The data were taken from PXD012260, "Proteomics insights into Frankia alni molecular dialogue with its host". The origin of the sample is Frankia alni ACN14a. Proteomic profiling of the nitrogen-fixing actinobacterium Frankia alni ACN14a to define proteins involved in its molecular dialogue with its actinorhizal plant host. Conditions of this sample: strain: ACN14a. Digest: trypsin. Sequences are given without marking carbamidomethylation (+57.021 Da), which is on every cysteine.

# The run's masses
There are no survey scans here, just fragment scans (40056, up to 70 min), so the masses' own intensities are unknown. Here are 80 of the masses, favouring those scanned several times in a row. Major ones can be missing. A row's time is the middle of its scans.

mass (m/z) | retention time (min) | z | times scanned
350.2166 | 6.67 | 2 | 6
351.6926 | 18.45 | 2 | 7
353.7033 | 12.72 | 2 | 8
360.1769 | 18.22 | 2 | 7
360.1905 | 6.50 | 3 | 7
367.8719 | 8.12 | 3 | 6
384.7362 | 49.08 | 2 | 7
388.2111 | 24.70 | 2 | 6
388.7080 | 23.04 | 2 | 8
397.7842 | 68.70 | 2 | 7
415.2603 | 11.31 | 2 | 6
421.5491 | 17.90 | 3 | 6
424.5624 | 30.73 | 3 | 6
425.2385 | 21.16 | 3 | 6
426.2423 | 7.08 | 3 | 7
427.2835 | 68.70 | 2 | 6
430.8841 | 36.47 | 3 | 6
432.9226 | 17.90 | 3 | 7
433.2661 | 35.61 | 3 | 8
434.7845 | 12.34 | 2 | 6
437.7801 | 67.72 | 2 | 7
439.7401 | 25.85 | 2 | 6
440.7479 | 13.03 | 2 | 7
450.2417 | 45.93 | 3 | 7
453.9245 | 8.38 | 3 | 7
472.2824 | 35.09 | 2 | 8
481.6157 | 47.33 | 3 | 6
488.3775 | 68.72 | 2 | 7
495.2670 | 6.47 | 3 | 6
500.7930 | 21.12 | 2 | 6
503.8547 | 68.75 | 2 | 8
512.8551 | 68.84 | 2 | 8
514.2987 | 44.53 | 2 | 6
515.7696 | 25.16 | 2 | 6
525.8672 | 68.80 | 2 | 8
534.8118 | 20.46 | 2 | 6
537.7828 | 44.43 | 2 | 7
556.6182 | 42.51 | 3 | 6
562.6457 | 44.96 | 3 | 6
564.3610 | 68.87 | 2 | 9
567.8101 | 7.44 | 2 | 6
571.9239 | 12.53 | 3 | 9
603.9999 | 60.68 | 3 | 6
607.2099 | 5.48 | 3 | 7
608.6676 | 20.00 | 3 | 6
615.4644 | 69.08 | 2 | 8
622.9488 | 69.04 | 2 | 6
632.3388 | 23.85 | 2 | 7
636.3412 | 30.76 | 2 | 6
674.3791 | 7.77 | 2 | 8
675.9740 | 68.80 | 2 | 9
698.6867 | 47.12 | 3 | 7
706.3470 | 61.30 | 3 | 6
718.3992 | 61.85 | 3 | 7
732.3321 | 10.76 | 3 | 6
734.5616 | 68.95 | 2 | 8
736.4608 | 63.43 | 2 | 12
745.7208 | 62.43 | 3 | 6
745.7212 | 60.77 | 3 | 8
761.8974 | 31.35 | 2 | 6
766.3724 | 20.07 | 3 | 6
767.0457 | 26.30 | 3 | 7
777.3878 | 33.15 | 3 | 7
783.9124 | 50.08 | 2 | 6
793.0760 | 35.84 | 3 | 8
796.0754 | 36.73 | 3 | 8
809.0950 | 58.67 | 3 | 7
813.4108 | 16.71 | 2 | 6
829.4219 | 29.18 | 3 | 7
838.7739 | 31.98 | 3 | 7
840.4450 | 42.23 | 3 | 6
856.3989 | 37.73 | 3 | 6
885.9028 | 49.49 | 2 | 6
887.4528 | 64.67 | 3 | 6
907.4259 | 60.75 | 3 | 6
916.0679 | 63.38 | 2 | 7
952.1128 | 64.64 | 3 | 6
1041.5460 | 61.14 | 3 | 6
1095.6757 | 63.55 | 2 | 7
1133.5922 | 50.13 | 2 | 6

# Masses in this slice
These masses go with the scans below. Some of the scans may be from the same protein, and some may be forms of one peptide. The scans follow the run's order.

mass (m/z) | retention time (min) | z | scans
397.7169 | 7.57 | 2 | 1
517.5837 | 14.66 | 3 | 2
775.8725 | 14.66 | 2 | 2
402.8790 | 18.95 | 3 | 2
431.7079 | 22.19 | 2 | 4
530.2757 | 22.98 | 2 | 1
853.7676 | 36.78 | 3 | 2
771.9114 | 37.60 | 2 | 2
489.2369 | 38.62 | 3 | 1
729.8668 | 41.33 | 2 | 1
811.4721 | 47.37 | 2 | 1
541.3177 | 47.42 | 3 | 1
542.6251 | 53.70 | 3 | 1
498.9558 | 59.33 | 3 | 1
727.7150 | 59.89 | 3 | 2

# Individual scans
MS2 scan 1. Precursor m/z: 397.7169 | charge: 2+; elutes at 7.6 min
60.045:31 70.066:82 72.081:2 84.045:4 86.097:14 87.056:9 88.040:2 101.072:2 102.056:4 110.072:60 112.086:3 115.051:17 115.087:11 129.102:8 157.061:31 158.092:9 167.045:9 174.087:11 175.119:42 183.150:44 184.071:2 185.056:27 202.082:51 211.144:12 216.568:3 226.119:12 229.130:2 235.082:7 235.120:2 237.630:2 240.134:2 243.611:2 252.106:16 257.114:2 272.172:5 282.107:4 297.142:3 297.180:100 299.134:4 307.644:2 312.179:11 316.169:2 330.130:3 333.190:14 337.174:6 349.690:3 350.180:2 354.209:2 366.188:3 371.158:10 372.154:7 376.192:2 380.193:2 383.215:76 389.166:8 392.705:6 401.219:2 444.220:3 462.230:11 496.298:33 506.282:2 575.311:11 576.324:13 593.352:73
Hits:
1. SNPIAHR, almost certain, 99%
Source protein: Hydroxylase (FRAAL4824, Q0RGC3)
Ion assignments: 60.045 = a1 | 70.066 = imm(P) | 86.097 = imm(L/I) | 87.056 = imm(N) | 110.072 = imm(H) | 112.086 = imm(R-NH3) | 158.092 = y1-NH3 | 174.087 = a2 | 175.119 = y1 | 183.150 = int. PI-CO | 184.071 = b2-H2O | 185.056 = b2-NH3 | 202.082 = b2 | 211.144 = int. PI | 282.107 = b3-NH3 | 297.180 = y5²⁺ | 299.134 = b3 | 312.179 = y2 | 366.188 = y3-NH3 | 383.215 = y3 | 496.298 = y4 | 576.324 = y5-NH3 | 593.352 = y5
Probable second peptide in the scan: NHHPQLESAR (3+), giving 333.190 = y3 | 389.166 = b3 | 462.230 = y4 | 575.311 = y5

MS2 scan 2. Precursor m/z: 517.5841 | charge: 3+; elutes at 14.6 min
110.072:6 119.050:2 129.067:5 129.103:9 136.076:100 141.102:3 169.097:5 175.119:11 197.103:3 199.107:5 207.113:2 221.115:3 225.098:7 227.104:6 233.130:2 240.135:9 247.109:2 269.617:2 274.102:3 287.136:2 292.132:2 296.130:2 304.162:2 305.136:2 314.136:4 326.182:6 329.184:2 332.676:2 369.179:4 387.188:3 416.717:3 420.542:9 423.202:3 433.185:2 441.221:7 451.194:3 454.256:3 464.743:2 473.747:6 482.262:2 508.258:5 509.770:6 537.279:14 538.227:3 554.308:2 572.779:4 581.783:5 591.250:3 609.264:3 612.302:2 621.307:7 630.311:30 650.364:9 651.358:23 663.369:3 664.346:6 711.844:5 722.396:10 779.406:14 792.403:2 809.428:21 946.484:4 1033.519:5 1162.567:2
Hits:
1. GAYPESHSAPIHER, almost certain, 99%
Source protein: Hydroxylase (FRAAL4824, Q0RGC3)
Ion assignments: 110.072 = imm(H) | 129.067 = b2 | 136.076 = imm(Y) | 141.102 = int. AP-CO | 169.097 = int. AP | 175.119 = y1 | 197.103 = int. SH-CO | 199.107 = int. PE-CO | 221.115 = y3²⁺ | 225.098 = int. SH | 227.104 = int. PE | 287.136 = y2-NH3 | 292.132 = b3 | 304.162 = y2 | 314.136 = int. PES | 326.182 = y5²⁺ | 420.542 = y11³⁺ | 441.221 = y3 | 451.194 = int. PESH | 464.743 = y8-H2O²⁺ | 473.747 = y8²⁺ | 508.258 = y9-H2O²⁺ | 537.279 = y4-NH3 | 538.227 = int. PESHS | 554.308 = y4 | 572.779 = y10-H2O²⁺ | 581.783 = y10²⁺ | 609.264 = int. PESHSA | 621.307 = y11-H2O²⁺ | 630.311 = y11²⁺ | 651.358 = y5 | 711.844 = y12²⁺ | 722.396 = y6 | 792.403 = y7-NH3 | 809.428 = y7 | 946.484 = y8 | 1033.519 = y9 | 1162.567 = y10

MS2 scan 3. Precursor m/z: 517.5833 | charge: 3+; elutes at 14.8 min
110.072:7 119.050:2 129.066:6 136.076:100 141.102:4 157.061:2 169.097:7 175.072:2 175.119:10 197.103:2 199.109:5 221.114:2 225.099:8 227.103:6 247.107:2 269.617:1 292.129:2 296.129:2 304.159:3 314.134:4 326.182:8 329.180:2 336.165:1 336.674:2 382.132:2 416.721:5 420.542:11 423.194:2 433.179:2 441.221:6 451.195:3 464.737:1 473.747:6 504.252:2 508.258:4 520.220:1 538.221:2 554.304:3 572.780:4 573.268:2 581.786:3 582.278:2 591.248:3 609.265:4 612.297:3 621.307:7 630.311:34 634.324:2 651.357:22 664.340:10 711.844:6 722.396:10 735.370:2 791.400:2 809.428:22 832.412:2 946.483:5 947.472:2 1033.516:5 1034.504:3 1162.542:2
Same precursor as scan 2 and at about the same time. The peaks in common include scan 2's y7, y8, y8²⁺, y9, y10²⁺, y11²⁺, y11³⁺ and y12²⁺.
Hits:
1. GAYPESHSAPIHER, almost certain, 99%
Source protein: Hydroxylase (FRAAL4824, Q0RGC3)
Ion assignments: 110.072 = imm(H) | 129.066 = b2 | 136.076 = imm(Y) | 141.102 = int. AP-CO | 169.097 = int. AP | 175.119 = y1 | 197.103 = int. SH-CO | 199.109 = int. PE-CO | 221.114 = y3²⁺ | 225.099 = int. SH | 227.103 = int. PE | 292.129 = b3 | 304.159 = y2 | 314.134 = int. PES | 326.182 = y5²⁺ | 420.542 = y11³⁺ | 441.221 = y3 | 451.195 = int. PESH | 464.737 = y8-H2O²⁺ | 473.747 = y8²⁺ | 508.258 = y9-H2O²⁺ | 554.304 = y4 | 572.780 = y10-H2O²⁺ | 573.268 = y10-NH3²⁺ | 581.786 = y10²⁺ | 609.265 = int. PESHSA | 621.307 = y11-H2O²⁺ | 630.311 = y11²⁺ | 634.324 = y5-NH3 | 651.357 = y5 | 711.844 = y12²⁺ | 722.396 = y6 | 809.428 = y7 | 946.483 = y8 | 1033.516 = y9

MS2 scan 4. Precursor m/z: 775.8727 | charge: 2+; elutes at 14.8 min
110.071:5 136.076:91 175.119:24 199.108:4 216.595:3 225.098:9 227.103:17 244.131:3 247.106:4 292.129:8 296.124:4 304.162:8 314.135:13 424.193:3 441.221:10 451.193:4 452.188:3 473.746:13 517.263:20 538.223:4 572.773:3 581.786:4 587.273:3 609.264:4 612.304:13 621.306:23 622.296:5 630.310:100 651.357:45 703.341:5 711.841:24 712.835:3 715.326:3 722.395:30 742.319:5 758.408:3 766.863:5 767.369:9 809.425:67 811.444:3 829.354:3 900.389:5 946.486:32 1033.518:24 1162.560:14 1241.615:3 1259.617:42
Same neutral mass as scan 2, at another charge and at about the same time. Recurring here: scan 2's y7, y8, y8²⁺, y9, y10, y10²⁺, y11²⁺ and y12²⁺.
Hits:
1. GAYPESHSAPIHER, almost certain, 99%
Source protein: Hydroxylase (FRAAL4824, Q0RGC3)
Ion assignments: 110.071 = imm(H) | 136.076 = imm(Y) | 175.119 = y1 | 199.108 = int. PE-CO | 225.098 = int. SH | 227.103 = int. PE | 292.129 = b3 | 296.124 = int. PES-H2O | 304.162 = y2 | 314.135 = int. PES | 424.193 = y3-NH3 | 441.221 = y3 | 451.193 = int. PESH | 473.746 = y8²⁺ | 517.263 = y9²⁺ | 538.223 = int. PESHS | 572.773 = y10-H2O²⁺ | 581.786 = y10²⁺ | 609.264 = int. PESHSA | 621.306 = y11-H2O²⁺ | 630.310 = y11²⁺ | 651.357 = y5 | 711.841 = y12²⁺ | 722.395 = y6 | 742.319 = b7 | 766.863 = parent-H2O²⁺ | 767.369 = parent-H2O²⁺ iso1 | 809.425 = y7 | 829.354 = b8 | 900.389 = b9 | 946.486 = y8 | 1033.518 = y9 | 1162.560 = y10 | 1259.617 = y11

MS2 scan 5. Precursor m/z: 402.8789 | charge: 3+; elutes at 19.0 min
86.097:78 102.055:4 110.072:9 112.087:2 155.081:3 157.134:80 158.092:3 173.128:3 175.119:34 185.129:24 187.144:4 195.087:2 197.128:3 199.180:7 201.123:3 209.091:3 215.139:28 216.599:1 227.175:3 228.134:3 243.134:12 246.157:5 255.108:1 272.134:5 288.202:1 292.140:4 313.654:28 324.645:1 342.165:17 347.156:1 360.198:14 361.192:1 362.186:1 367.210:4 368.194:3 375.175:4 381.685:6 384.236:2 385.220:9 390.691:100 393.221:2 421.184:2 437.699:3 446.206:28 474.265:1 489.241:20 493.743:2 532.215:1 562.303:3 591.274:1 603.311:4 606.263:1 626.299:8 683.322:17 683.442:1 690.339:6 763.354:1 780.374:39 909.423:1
Hits:
1. ALLEPGHEGQR, almost certain, 99%
Source protein: Hydroxylase (FRAAL4824, Q0RGC3)
Ion assignments: 86.097 = imm(L/I) | 102.055 = imm(E) | 110.072 = imm(H) | 112.087 = imm(R-NH3) | 155.081 = int. PG | 157.134 = a2 | 158.092 = y1-NH3 | 175.119 = y1 | 185.129 = b2 | 195.087 = int. GH | 199.180 = int. LL-CO | 215.139 = int. LE-CO | 227.175 = int. LL | 243.134 = int. LE | 292.140 = int. PGH | 313.654 = y5²⁺ | 342.165 = y6²⁺ | 360.198 = y3 | 381.685 = y7-H2O²⁺ | 390.691 = y7²⁺ | 421.184 = int. EPGH | 446.206 = y8-H2O²⁺ | 489.241 = y4 | 606.263 = int. PGHEGQ | 626.299 = y5 | 683.322 = y6 | 763.354 = y7-NH3 | 780.374 = y7 | 909.423 = y8

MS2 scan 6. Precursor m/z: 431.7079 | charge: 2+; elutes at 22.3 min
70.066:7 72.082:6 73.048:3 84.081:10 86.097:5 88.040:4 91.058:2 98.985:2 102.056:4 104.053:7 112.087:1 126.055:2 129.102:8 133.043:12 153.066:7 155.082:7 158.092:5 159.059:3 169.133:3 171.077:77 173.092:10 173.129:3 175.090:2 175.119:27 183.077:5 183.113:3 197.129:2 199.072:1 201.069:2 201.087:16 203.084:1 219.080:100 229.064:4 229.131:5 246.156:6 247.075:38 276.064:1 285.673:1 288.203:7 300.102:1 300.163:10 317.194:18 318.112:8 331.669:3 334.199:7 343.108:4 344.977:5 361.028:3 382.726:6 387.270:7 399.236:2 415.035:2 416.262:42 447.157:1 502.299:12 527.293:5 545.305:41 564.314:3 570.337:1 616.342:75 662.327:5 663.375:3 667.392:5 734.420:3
Hits:
1. DMAEVAAR, almost certain, 99%
Source protein: Hydroxylase (FRAAL4824, Q0RGC3)
Ion assignments: 72.082 = imm(V) | 88.040 = a1 | 102.056 = imm(E) | 104.053 = imm(M) | 112.087 = imm(R-NH3) | 158.092 = y1-NH3 | 173.092 = int. AE-CO | 175.090 = int. MA-CO | 175.119 = y1 | 183.077 = int. AE-H2O | 201.087 = int. AE | 203.084 = int. MA | 219.080 = a2 | 229.064 = b2-H2O | 229.131 = y2-NH3 | 246.156 = y2 | 247.075 = b2 | 300.102 = b3-H2O | 317.194 = y3 | 318.112 = b3 | 399.236 = y4-NH3 | 416.262 = y4 | 447.157 = b4 | 527.293 = y5-H2O | 545.305 = y5 | 616.342 = y6

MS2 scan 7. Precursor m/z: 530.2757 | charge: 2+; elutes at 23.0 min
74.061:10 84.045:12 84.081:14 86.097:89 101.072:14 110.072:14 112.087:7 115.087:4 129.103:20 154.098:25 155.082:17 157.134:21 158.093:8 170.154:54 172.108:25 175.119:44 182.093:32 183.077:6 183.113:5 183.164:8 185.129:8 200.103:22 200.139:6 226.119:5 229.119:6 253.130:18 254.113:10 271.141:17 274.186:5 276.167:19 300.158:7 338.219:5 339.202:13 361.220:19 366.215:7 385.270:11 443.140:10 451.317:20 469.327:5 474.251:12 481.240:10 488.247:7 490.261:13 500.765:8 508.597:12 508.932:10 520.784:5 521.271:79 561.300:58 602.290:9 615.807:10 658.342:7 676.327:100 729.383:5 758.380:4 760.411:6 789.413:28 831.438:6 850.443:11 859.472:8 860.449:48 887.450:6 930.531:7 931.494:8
Hits:
1. QAAIDAESVR, almost certain, 99%
Source protein: Oxidoreductase (FRAAL1259, Q0RRA0)
Ion assignments: 84.045 = imm(E-H2O) | 86.097 = imm(L/I) | 101.072 = a1 | 112.087 = imm(R-NH3) | 157.134 = int. AI-CO | 158.093 = y1-NH3 | 172.108 = a2 | 175.119 = y1 | 182.093 = b2-H2O | 183.077 = b2-NH3 | 185.129 = int. AI | 200.103 = b2 | 229.119 = int. ID | 253.130 = b3-H2O | 254.113 = b3-NH3 | 271.141 = b3 | 274.186 = y2 | 300.158 = int. AID | 361.220 = y3 | 366.215 = b4-H2O | 481.240 = b5-H2O | 490.261 = y4 | 521.271 = parent-H2O²⁺ | 561.300 = y5 | 676.327 = y6 | 789.413 = y7 | 860.449 = y8 | 931.494 = y9

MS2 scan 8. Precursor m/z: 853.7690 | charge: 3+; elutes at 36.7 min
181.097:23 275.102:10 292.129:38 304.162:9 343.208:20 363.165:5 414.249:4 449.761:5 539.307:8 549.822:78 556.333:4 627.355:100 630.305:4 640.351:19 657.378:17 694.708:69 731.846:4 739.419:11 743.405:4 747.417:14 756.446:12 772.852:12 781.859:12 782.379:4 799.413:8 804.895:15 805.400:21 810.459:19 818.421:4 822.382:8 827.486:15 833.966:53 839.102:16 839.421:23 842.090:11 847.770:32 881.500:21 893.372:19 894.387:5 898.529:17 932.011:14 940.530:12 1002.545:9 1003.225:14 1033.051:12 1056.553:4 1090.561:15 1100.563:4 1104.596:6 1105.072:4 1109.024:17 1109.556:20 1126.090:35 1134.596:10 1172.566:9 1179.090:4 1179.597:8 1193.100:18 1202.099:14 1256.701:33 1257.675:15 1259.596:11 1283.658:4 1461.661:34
Hits:
1. YQADSDGRPVAVSDTVAAVTGRPAR, almost certain, 99%
Source protein: Hydroxylase (FRAAL4824, Q0RGC3)
Ion assignments: 275.102 = b2-NH3 | 292.129 = b2 | 343.208 = y3 | 363.165 = b3 | 414.249 = y8²⁺ | 449.761 = y9²⁺ | 539.307 = y5-NH3 | 549.822 = y11²⁺ | 556.333 = y5 | 630.305 = b12²⁺ | 640.351 = y6-NH3 | 657.378 = y6 | 739.419 = y7-NH3 | 756.446 = y7 | 772.852 = b15-H2O²⁺ | 781.859 = b15²⁺ | 799.413 = y24³⁺ | 810.459 = y8-NH3 | 822.382 = b16-H2O²⁺ | 827.486 = y8 | 833.966 = y17²⁺ | 847.770 = parent-H2O³⁺ | 881.500 = y9-NH3 | 893.372 = b8 | 898.529 = y9 | 932.011 = y19-NH3²⁺ | 940.530 = y19²⁺ | 1033.051 = y21-NH3²⁺ | 1090.561 = y22-NH3²⁺ | 1126.090 = y23-NH3²⁺ | 1134.596 = y23²⁺ | 1193.100 = b24²⁺ | 1259.596 = b12 | 1283.658 = y13-NH3 | 1461.661 = b14

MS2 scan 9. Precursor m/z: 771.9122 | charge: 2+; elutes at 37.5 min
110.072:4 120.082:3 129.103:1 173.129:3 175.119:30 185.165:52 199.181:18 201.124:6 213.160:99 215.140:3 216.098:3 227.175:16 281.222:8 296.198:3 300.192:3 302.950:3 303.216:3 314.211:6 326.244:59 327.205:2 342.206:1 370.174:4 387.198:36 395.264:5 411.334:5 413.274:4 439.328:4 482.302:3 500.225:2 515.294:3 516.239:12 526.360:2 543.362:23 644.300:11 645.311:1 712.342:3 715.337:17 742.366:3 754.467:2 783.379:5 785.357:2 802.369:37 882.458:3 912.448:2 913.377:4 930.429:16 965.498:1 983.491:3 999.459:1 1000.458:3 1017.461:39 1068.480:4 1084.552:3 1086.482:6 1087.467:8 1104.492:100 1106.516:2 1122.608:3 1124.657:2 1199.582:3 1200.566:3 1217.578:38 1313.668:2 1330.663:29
Hits:
1. IVLLSSQSAQEPDR, almost certain, 99%
Source protein: Hydroxylase (FRAAL4824, Q0RGC3)
Ion assignments: 173.129 = int. LS-CO | 175.119 = y1 | 185.165 = a2 | 199.181 = int. LL-CO | 201.124 = int. LS | 213.160 = b2 | 216.098 = int. SQ | 227.175 = int. LL | 326.244 = b3 | 370.174 = y3-NH3 | 387.198 = y3 | 411.334 = a4 | 413.274 = int. VLLS | 439.328 = b4 | 500.225 = y9-H2O²⁺ | 516.239 = y4 | 526.360 = b5 | 644.300 = y5 | 715.337 = y6 | 802.369 = y7 | 930.429 = y8 | 999.459 = y9-H2O | 1017.461 = y9 | 1086.482 = y10-H2O | 1087.467 = y10-NH3 | 1104.492 = y10 | 1217.578 = y11 | 1330.663 = y12

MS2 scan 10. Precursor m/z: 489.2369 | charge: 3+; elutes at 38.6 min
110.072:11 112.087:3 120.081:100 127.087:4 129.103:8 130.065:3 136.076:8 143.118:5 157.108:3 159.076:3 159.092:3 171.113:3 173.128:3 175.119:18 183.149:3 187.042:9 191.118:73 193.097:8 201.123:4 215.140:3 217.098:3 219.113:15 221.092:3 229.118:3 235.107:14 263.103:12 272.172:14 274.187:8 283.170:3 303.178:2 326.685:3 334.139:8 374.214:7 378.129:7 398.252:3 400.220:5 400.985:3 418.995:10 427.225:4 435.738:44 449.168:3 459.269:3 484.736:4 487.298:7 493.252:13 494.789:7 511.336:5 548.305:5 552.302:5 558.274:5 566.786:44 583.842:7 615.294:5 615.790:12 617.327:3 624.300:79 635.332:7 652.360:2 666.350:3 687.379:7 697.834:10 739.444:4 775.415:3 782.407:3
Hits:
1. AFDFDAFSHRPR, almost certain, 99%
Source protein: Amidohydrolase-related domain-containing protein (FRAAL3482, Q0RK34)
Ion assignments: 110.072 = imm(H) | 112.087 = imm(R-NH3) | 120.081 = imm(F) | 157.108 = y1-H2O | 175.119 = y1 | 191.118 = a2 | 217.098 = int. FS-H2O | 219.113 = b2 | 235.107 = int. FS | 263.103 = int. FD | 272.172 = y2 | 283.170 = y4²⁺ | 326.685 = y5²⁺ | 334.139 = b3 | 378.129 = int. DFD | 400.220 = y6²⁺ | 427.225 = y7-NH3²⁺ | 435.738 = y7²⁺ | 449.168 = int. DFDA | 484.736 = y8-NH3²⁺ | 493.252 = y8²⁺ | 548.305 = y4-NH3 | 558.274 = y9-NH3²⁺ | 566.786 = y9²⁺ | 615.294 = y10-H2O²⁺ | 615.790 = y10-NH3²⁺ | 624.300 = y10²⁺ | 635.332 = y5-NH3 | 652.360 = y5 | 697.834 = y11²⁺ | 782.407 = y6-NH3

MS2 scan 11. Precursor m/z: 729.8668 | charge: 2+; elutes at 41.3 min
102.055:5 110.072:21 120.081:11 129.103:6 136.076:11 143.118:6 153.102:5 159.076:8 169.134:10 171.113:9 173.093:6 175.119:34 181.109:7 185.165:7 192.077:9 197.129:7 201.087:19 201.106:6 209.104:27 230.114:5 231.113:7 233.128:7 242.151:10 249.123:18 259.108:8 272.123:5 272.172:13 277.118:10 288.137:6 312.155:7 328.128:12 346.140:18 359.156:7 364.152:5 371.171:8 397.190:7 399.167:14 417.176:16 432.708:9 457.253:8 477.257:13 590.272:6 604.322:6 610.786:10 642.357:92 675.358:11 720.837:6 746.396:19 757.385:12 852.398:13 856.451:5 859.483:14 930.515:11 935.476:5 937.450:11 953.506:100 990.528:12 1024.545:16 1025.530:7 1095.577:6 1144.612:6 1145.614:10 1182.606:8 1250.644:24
Hits:
1. EFSAAPVDPAAVER, almost certain, 99%
Source protein: Oxidoreductase (FRAAL1259, Q0RRA0)
Ion assignments: 102.055 = a1 | 120.081 = imm(F) | 143.118 = int. AV-CO | 159.076 = int. SA | 169.134 = int. PV-CO | 171.113 = int. AV | 175.119 = y1 | 197.129 = int. PV | 230.114 = int. SAA | 242.151 = int. AAV | 249.123 = a2 | 259.108 = b2-H2O | 277.118 = b2 | 312.155 = int. PVD | 346.140 = b3-H2O | 364.152 = b3 | 417.176 = b4-H2O | 477.257 = y9²⁺ | 642.357 = y6 | 757.385 = y7 | 856.451 = y8 | 953.506 = y9 | 1024.545 = y10 | 1095.577 = y11 | 1182.606 = y12

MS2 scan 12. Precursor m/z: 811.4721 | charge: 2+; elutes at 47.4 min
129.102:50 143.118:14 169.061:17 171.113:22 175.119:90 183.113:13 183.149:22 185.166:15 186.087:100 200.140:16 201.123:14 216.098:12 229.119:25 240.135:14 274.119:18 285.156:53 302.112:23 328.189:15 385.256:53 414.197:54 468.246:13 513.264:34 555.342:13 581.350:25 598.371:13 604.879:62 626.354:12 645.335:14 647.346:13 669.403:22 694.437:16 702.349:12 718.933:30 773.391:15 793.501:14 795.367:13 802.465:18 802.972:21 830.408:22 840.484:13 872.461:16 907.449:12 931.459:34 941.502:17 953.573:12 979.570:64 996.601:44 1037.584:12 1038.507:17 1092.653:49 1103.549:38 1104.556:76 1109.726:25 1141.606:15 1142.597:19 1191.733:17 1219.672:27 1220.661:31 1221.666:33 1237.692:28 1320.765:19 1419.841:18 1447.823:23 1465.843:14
Hits:
1. GQVEVIGEVIGRPLR, almost certain, 99%
Source protein: Hydroxylase (FRAAL4824, Q0RGC3)
Ion assignments: 143.118 = int. IG-CO | 169.061 = b2-NH3 | 171.113 = int. IG | 175.119 = y1 | 186.087 = b2 | 201.123 = int. VE-CO | 229.119 = int. VE | 285.156 = b3 | 328.189 = int. VEV | 385.256 = y3 | 414.197 = b4 | 513.264 = b5 | 555.342 = y10²⁺ | 581.350 = y5-NH3 | 598.371 = y5 | 604.879 = y11²⁺ | 626.354 = b6 | 669.403 = y12²⁺ | 694.437 = y6-NH3 | 718.933 = y13²⁺ | 793.501 = y7-NH3 | 802.465 = parent-H2O²⁺ | 802.972 = parent-NH3²⁺ | 979.570 = y9-NH3 | 996.601 = y9 | 1092.653 = y10-NH3 | 1191.733 = y11-NH3 | 1219.672 = b12-H2O | 1220.661 = b12-NH3 | 1221.666 = b12-NH3 iso1 | 1237.692 = b12 | 1320.765 = y12-NH3 | 1419.841 = y13-NH3 | 1447.823 = b14

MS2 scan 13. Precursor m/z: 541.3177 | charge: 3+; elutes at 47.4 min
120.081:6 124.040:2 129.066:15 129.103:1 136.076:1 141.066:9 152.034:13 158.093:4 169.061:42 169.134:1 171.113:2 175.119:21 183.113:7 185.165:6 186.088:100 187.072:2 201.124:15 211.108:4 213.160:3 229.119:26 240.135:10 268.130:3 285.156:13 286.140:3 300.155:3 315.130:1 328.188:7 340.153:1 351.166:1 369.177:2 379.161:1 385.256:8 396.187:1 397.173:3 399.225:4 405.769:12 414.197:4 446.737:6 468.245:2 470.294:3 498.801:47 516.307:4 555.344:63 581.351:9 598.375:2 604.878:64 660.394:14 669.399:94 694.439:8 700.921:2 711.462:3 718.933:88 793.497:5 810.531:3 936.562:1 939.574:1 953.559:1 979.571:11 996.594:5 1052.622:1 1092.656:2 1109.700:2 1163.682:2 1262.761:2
Same neutral mass as scan 12, in a different charge state and at about the same time. Recurring here: that scan's y1, y3, y5, y9, y10²⁺, y11²⁺, y12²⁺ and y13²⁺.
Hits:
1. GQVEVIGEVIGRPLR, almost certain, 99%
Source protein: Hydroxylase (FRAAL4824, Q0RGC3)
Ion assignments: 158.093 = a2 | 169.061 = b2-NH3 | 171.113 = int. IG | 175.119 = y1 | 185.165 = int. VI-CO | 186.088 = b2 | 187.072 = int. GE | 201.124 = int. VE-CO | 211.108 = int. VE-H2O | 213.160 = int. VI | 229.119 = int. VE | 268.130 = b3-NH3 | 285.156 = b3 | 286.140 = int. GEV | 300.155 = int. IGE | 328.188 = int. VEV | 385.256 = y3 | 396.187 = b4-H2O | 397.173 = b4-NH3 | 399.225 = int. EVIG | 405.769 = y7²⁺ | 414.197 = b4 | 470.294 = y8²⁺ | 498.801 = y9²⁺ | 555.344 = y10²⁺ | 581.351 = y5-NH3 | 598.375 = y5 | 604.878 = y11²⁺ | 660.394 = y12-H2O²⁺ | 669.399 = y12²⁺ | 694.439 = y6-NH3 | 711.462 = y6 | 718.933 = y13²⁺ | 793.497 = y7-NH3 | 810.531 = y7 | 939.574 = y8 | 979.571 = y9-NH3 | 996.594 = y9 | 1092.656 = y10-NH3

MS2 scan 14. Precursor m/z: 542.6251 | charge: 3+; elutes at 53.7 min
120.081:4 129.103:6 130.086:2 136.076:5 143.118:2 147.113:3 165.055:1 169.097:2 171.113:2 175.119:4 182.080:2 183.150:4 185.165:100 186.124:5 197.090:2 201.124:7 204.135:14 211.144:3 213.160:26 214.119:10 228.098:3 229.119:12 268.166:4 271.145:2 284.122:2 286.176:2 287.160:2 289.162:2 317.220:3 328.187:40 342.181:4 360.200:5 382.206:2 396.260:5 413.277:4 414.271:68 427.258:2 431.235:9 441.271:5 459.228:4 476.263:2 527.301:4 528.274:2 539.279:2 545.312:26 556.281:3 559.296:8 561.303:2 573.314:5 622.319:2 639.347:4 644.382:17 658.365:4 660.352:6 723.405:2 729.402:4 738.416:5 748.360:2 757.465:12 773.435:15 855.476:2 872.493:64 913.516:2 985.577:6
Hits:
1. GSTPGELAAIAVQAAGRG, highly likely, 90%
Source protein: Amidohydrolase-related domain-containing protein (FRAAL3482, Q0RK34)
Ion assignments: 228.098 = b3-H2O | 289.162 = y3 | 360.200 = y4 | 431.235 = y5 | 559.296 = y6 | 658.365 = y7 | 729.402 = y8 | 913.516 = y10
Probable second peptide in the scan: VIDLVMPIGK (2+), giving 147.113 = y1 | 204.135 = y2 | 213.160 = b2 | 317.220 = y3 | 328.187 = b3 | 414.271 = y4 | 441.271 = b4 | 545.312 = y5 | 644.382 = y6 | 757.465 = y7 | 872.493 = y8 | 985.577 = y9

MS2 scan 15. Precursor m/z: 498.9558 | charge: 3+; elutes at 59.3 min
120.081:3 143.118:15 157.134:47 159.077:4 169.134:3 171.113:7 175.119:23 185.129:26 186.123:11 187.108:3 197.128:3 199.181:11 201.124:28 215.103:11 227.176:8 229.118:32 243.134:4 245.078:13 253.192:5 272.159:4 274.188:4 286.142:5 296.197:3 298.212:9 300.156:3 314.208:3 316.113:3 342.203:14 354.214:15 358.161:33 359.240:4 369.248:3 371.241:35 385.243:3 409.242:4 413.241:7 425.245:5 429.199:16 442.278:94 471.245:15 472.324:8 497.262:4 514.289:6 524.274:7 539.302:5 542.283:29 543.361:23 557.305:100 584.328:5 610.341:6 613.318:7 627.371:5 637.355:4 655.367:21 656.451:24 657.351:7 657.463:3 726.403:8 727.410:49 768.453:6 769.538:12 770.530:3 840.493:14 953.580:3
Hits:
1. ALIDELLAVDAPVR, almost certain, 99%
Source protein: Hydroxylase (FRAAL4824, Q0RGC3)
Ion assignments: 143.118 = int. AV-CO | 157.134 = a2 | 169.134 = int. PV-CO | 171.113 = int. AV | 175.119 = y1 | 185.129 = b2 | 186.123 = y3²⁺ | 187.108 = int. VD-CO | 197.128 = int. PV | 199.181 = int. LI-CO | 215.103 = int. VD | 227.176 = int. LI | 243.134 = int. EL | 245.078 = int. DE | 274.188 = y2 | 286.142 = int. AVD | 298.212 = b3 | 354.214 = y3-NH3 | 358.161 = int. IDE | 371.241 = y3 | 385.243 = a4 | 413.241 = b4 | 442.278 = y4 | 471.245 = int. LIDE | 514.289 = a5 | 524.274 = b5-H2O | 542.283 = b5 | 557.305 = y5 | 627.371 = a6 | 637.355 = b6-H2O | 655.367 = b6 | 727.410 = y7 | 768.453 = b7 | 840.493 = y8 | 953.580 = y9
Probable second peptide in the scan: DLILAIIAR (2+), giving 229.118 = b2 | 342.203 = b3 | 359.240 = y3 | 472.324 = y4 | 543.361 = y5 | 656.451 = y6

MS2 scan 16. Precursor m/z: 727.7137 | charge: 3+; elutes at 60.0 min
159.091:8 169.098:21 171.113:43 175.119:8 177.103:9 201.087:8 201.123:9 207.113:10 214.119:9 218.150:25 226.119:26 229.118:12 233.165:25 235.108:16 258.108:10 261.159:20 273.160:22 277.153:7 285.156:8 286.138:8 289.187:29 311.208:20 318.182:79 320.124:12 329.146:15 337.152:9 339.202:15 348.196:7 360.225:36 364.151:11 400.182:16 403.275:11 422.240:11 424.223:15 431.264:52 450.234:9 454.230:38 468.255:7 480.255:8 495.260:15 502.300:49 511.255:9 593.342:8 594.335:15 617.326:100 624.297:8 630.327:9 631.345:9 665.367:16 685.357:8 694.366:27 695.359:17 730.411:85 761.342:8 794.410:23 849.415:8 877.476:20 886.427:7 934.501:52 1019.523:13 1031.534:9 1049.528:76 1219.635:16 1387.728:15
Hits:
1. AVFLYAEPAGIDGFLDAAAAAK, almost certain, 99%
Source protein: Hydroxylase (FRAAL4824, Q0RGC3)
Ion assignments: 169.098 = int. PA | 171.113 = b2 | 201.087 = int. AE | 201.123 = y2-NH3 | 207.113 = int. YA-CO | 214.119 = int. AAA | 218.150 = y2 | 226.119 = int. PAG | 229.118 = int. ID | 233.165 = int. FL-CO | 235.108 = int. YA | 258.108 = int. DAA | 261.159 = int. FL | 277.153 = int. LY | 285.156 = int. AAAA | 286.138 = int. GID | 289.187 = y3 | 318.182 = b3 | 320.124 = int. DGF | 329.146 = int. DAAA | 339.202 = int. PAGI | 360.225 = y4 | 364.151 = int. YAE | 424.223 = int. FLY | 431.264 = b4 | 454.230 = int. PAGID | 495.260 = int. FLYA | 502.300 = y6 | 511.255 = int. PAGIDG | 594.335 = b5 | 617.326 = y7 | 665.367 = b6 | 685.357 = y15-H2O²⁺ | 694.366 = y15²⁺ | 730.411 = y8 | 794.410 = b7 | 877.476 = y9 | 934.501 = y10 | 1019.523 = b10 | 1049.528 = y11 | 1219.635 = y13 | 1387.728 = y15

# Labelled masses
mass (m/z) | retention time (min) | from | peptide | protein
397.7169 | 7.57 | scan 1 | SNPIAHR | Hydroxylase (Q0RGC3)
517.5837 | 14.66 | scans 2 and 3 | GAYPESHSAPIHER | Hydroxylase (Q0RGC3)
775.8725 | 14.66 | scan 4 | GAYPESHSAPIHER | Hydroxylase (Q0RGC3)
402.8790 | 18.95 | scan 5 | ALLEPGHEGQR | Hydroxylase (Q0RGC3)
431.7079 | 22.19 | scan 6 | DMAEVAAR | Hydroxylase (Q0RGC3)
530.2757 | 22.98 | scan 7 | QAAIDAESVR | Oxidoreductase (Q0RRA0)
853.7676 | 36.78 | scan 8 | YQADSDGRPVAVSDTVAAVTGRPAR | Hydroxylase (Q0RGC3)
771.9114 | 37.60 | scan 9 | IVLLSSQSAQEPDR | Hydroxylase (Q0RGC3)
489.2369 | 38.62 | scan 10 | AFDFDAFSHRPR | Amidohydrolase-related domain-containing protein (Q0RK34)
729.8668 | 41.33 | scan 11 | EFSAAPVDPAAVER | Oxidoreductase (Q0RRA0)
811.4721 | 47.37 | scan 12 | GQVEVIGEVIGRPLR | Hydroxylase (Q0RGC3)
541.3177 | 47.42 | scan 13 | GQVEVIGEVIGRPLR | Hydroxylase (Q0RGC3)
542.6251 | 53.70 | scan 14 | GSTPGELAAIAVQAAGRG | Amidohydrolase-related domain-containing protein (Q0RK34)
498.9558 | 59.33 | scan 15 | ALIDELLAVDAPVR | Hydroxylase (Q0RGC3)
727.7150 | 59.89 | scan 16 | AVFLYAEPAGIDGFLDAAAAAK | Hydroxylase (Q0RGC3)

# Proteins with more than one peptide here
- Scans 1, 2, 3, 4, 5, 6, 8, 9, 12, 13, 15 and 16: 9 peptides of Hydroxylase (FRAAL4824, Q0RGC3). These scans cover residues 11-24, 61-82, 86-106, 148-180, 193-207 and 239-263 of its 280 residues.
- Scans 7 and 11: 2 peptides of Oxidoreductase (FRAAL1259, Q0RRA0). These scans cover residues 63-72 and 250-263 of its 431 residues.
- Scans 10 and 14: 2 peptides of Amidohydrolase-related domain-containing protein (FRAAL3482, Q0RK34). These scans cover residues 372-383 and 411-428 of its 428 residues.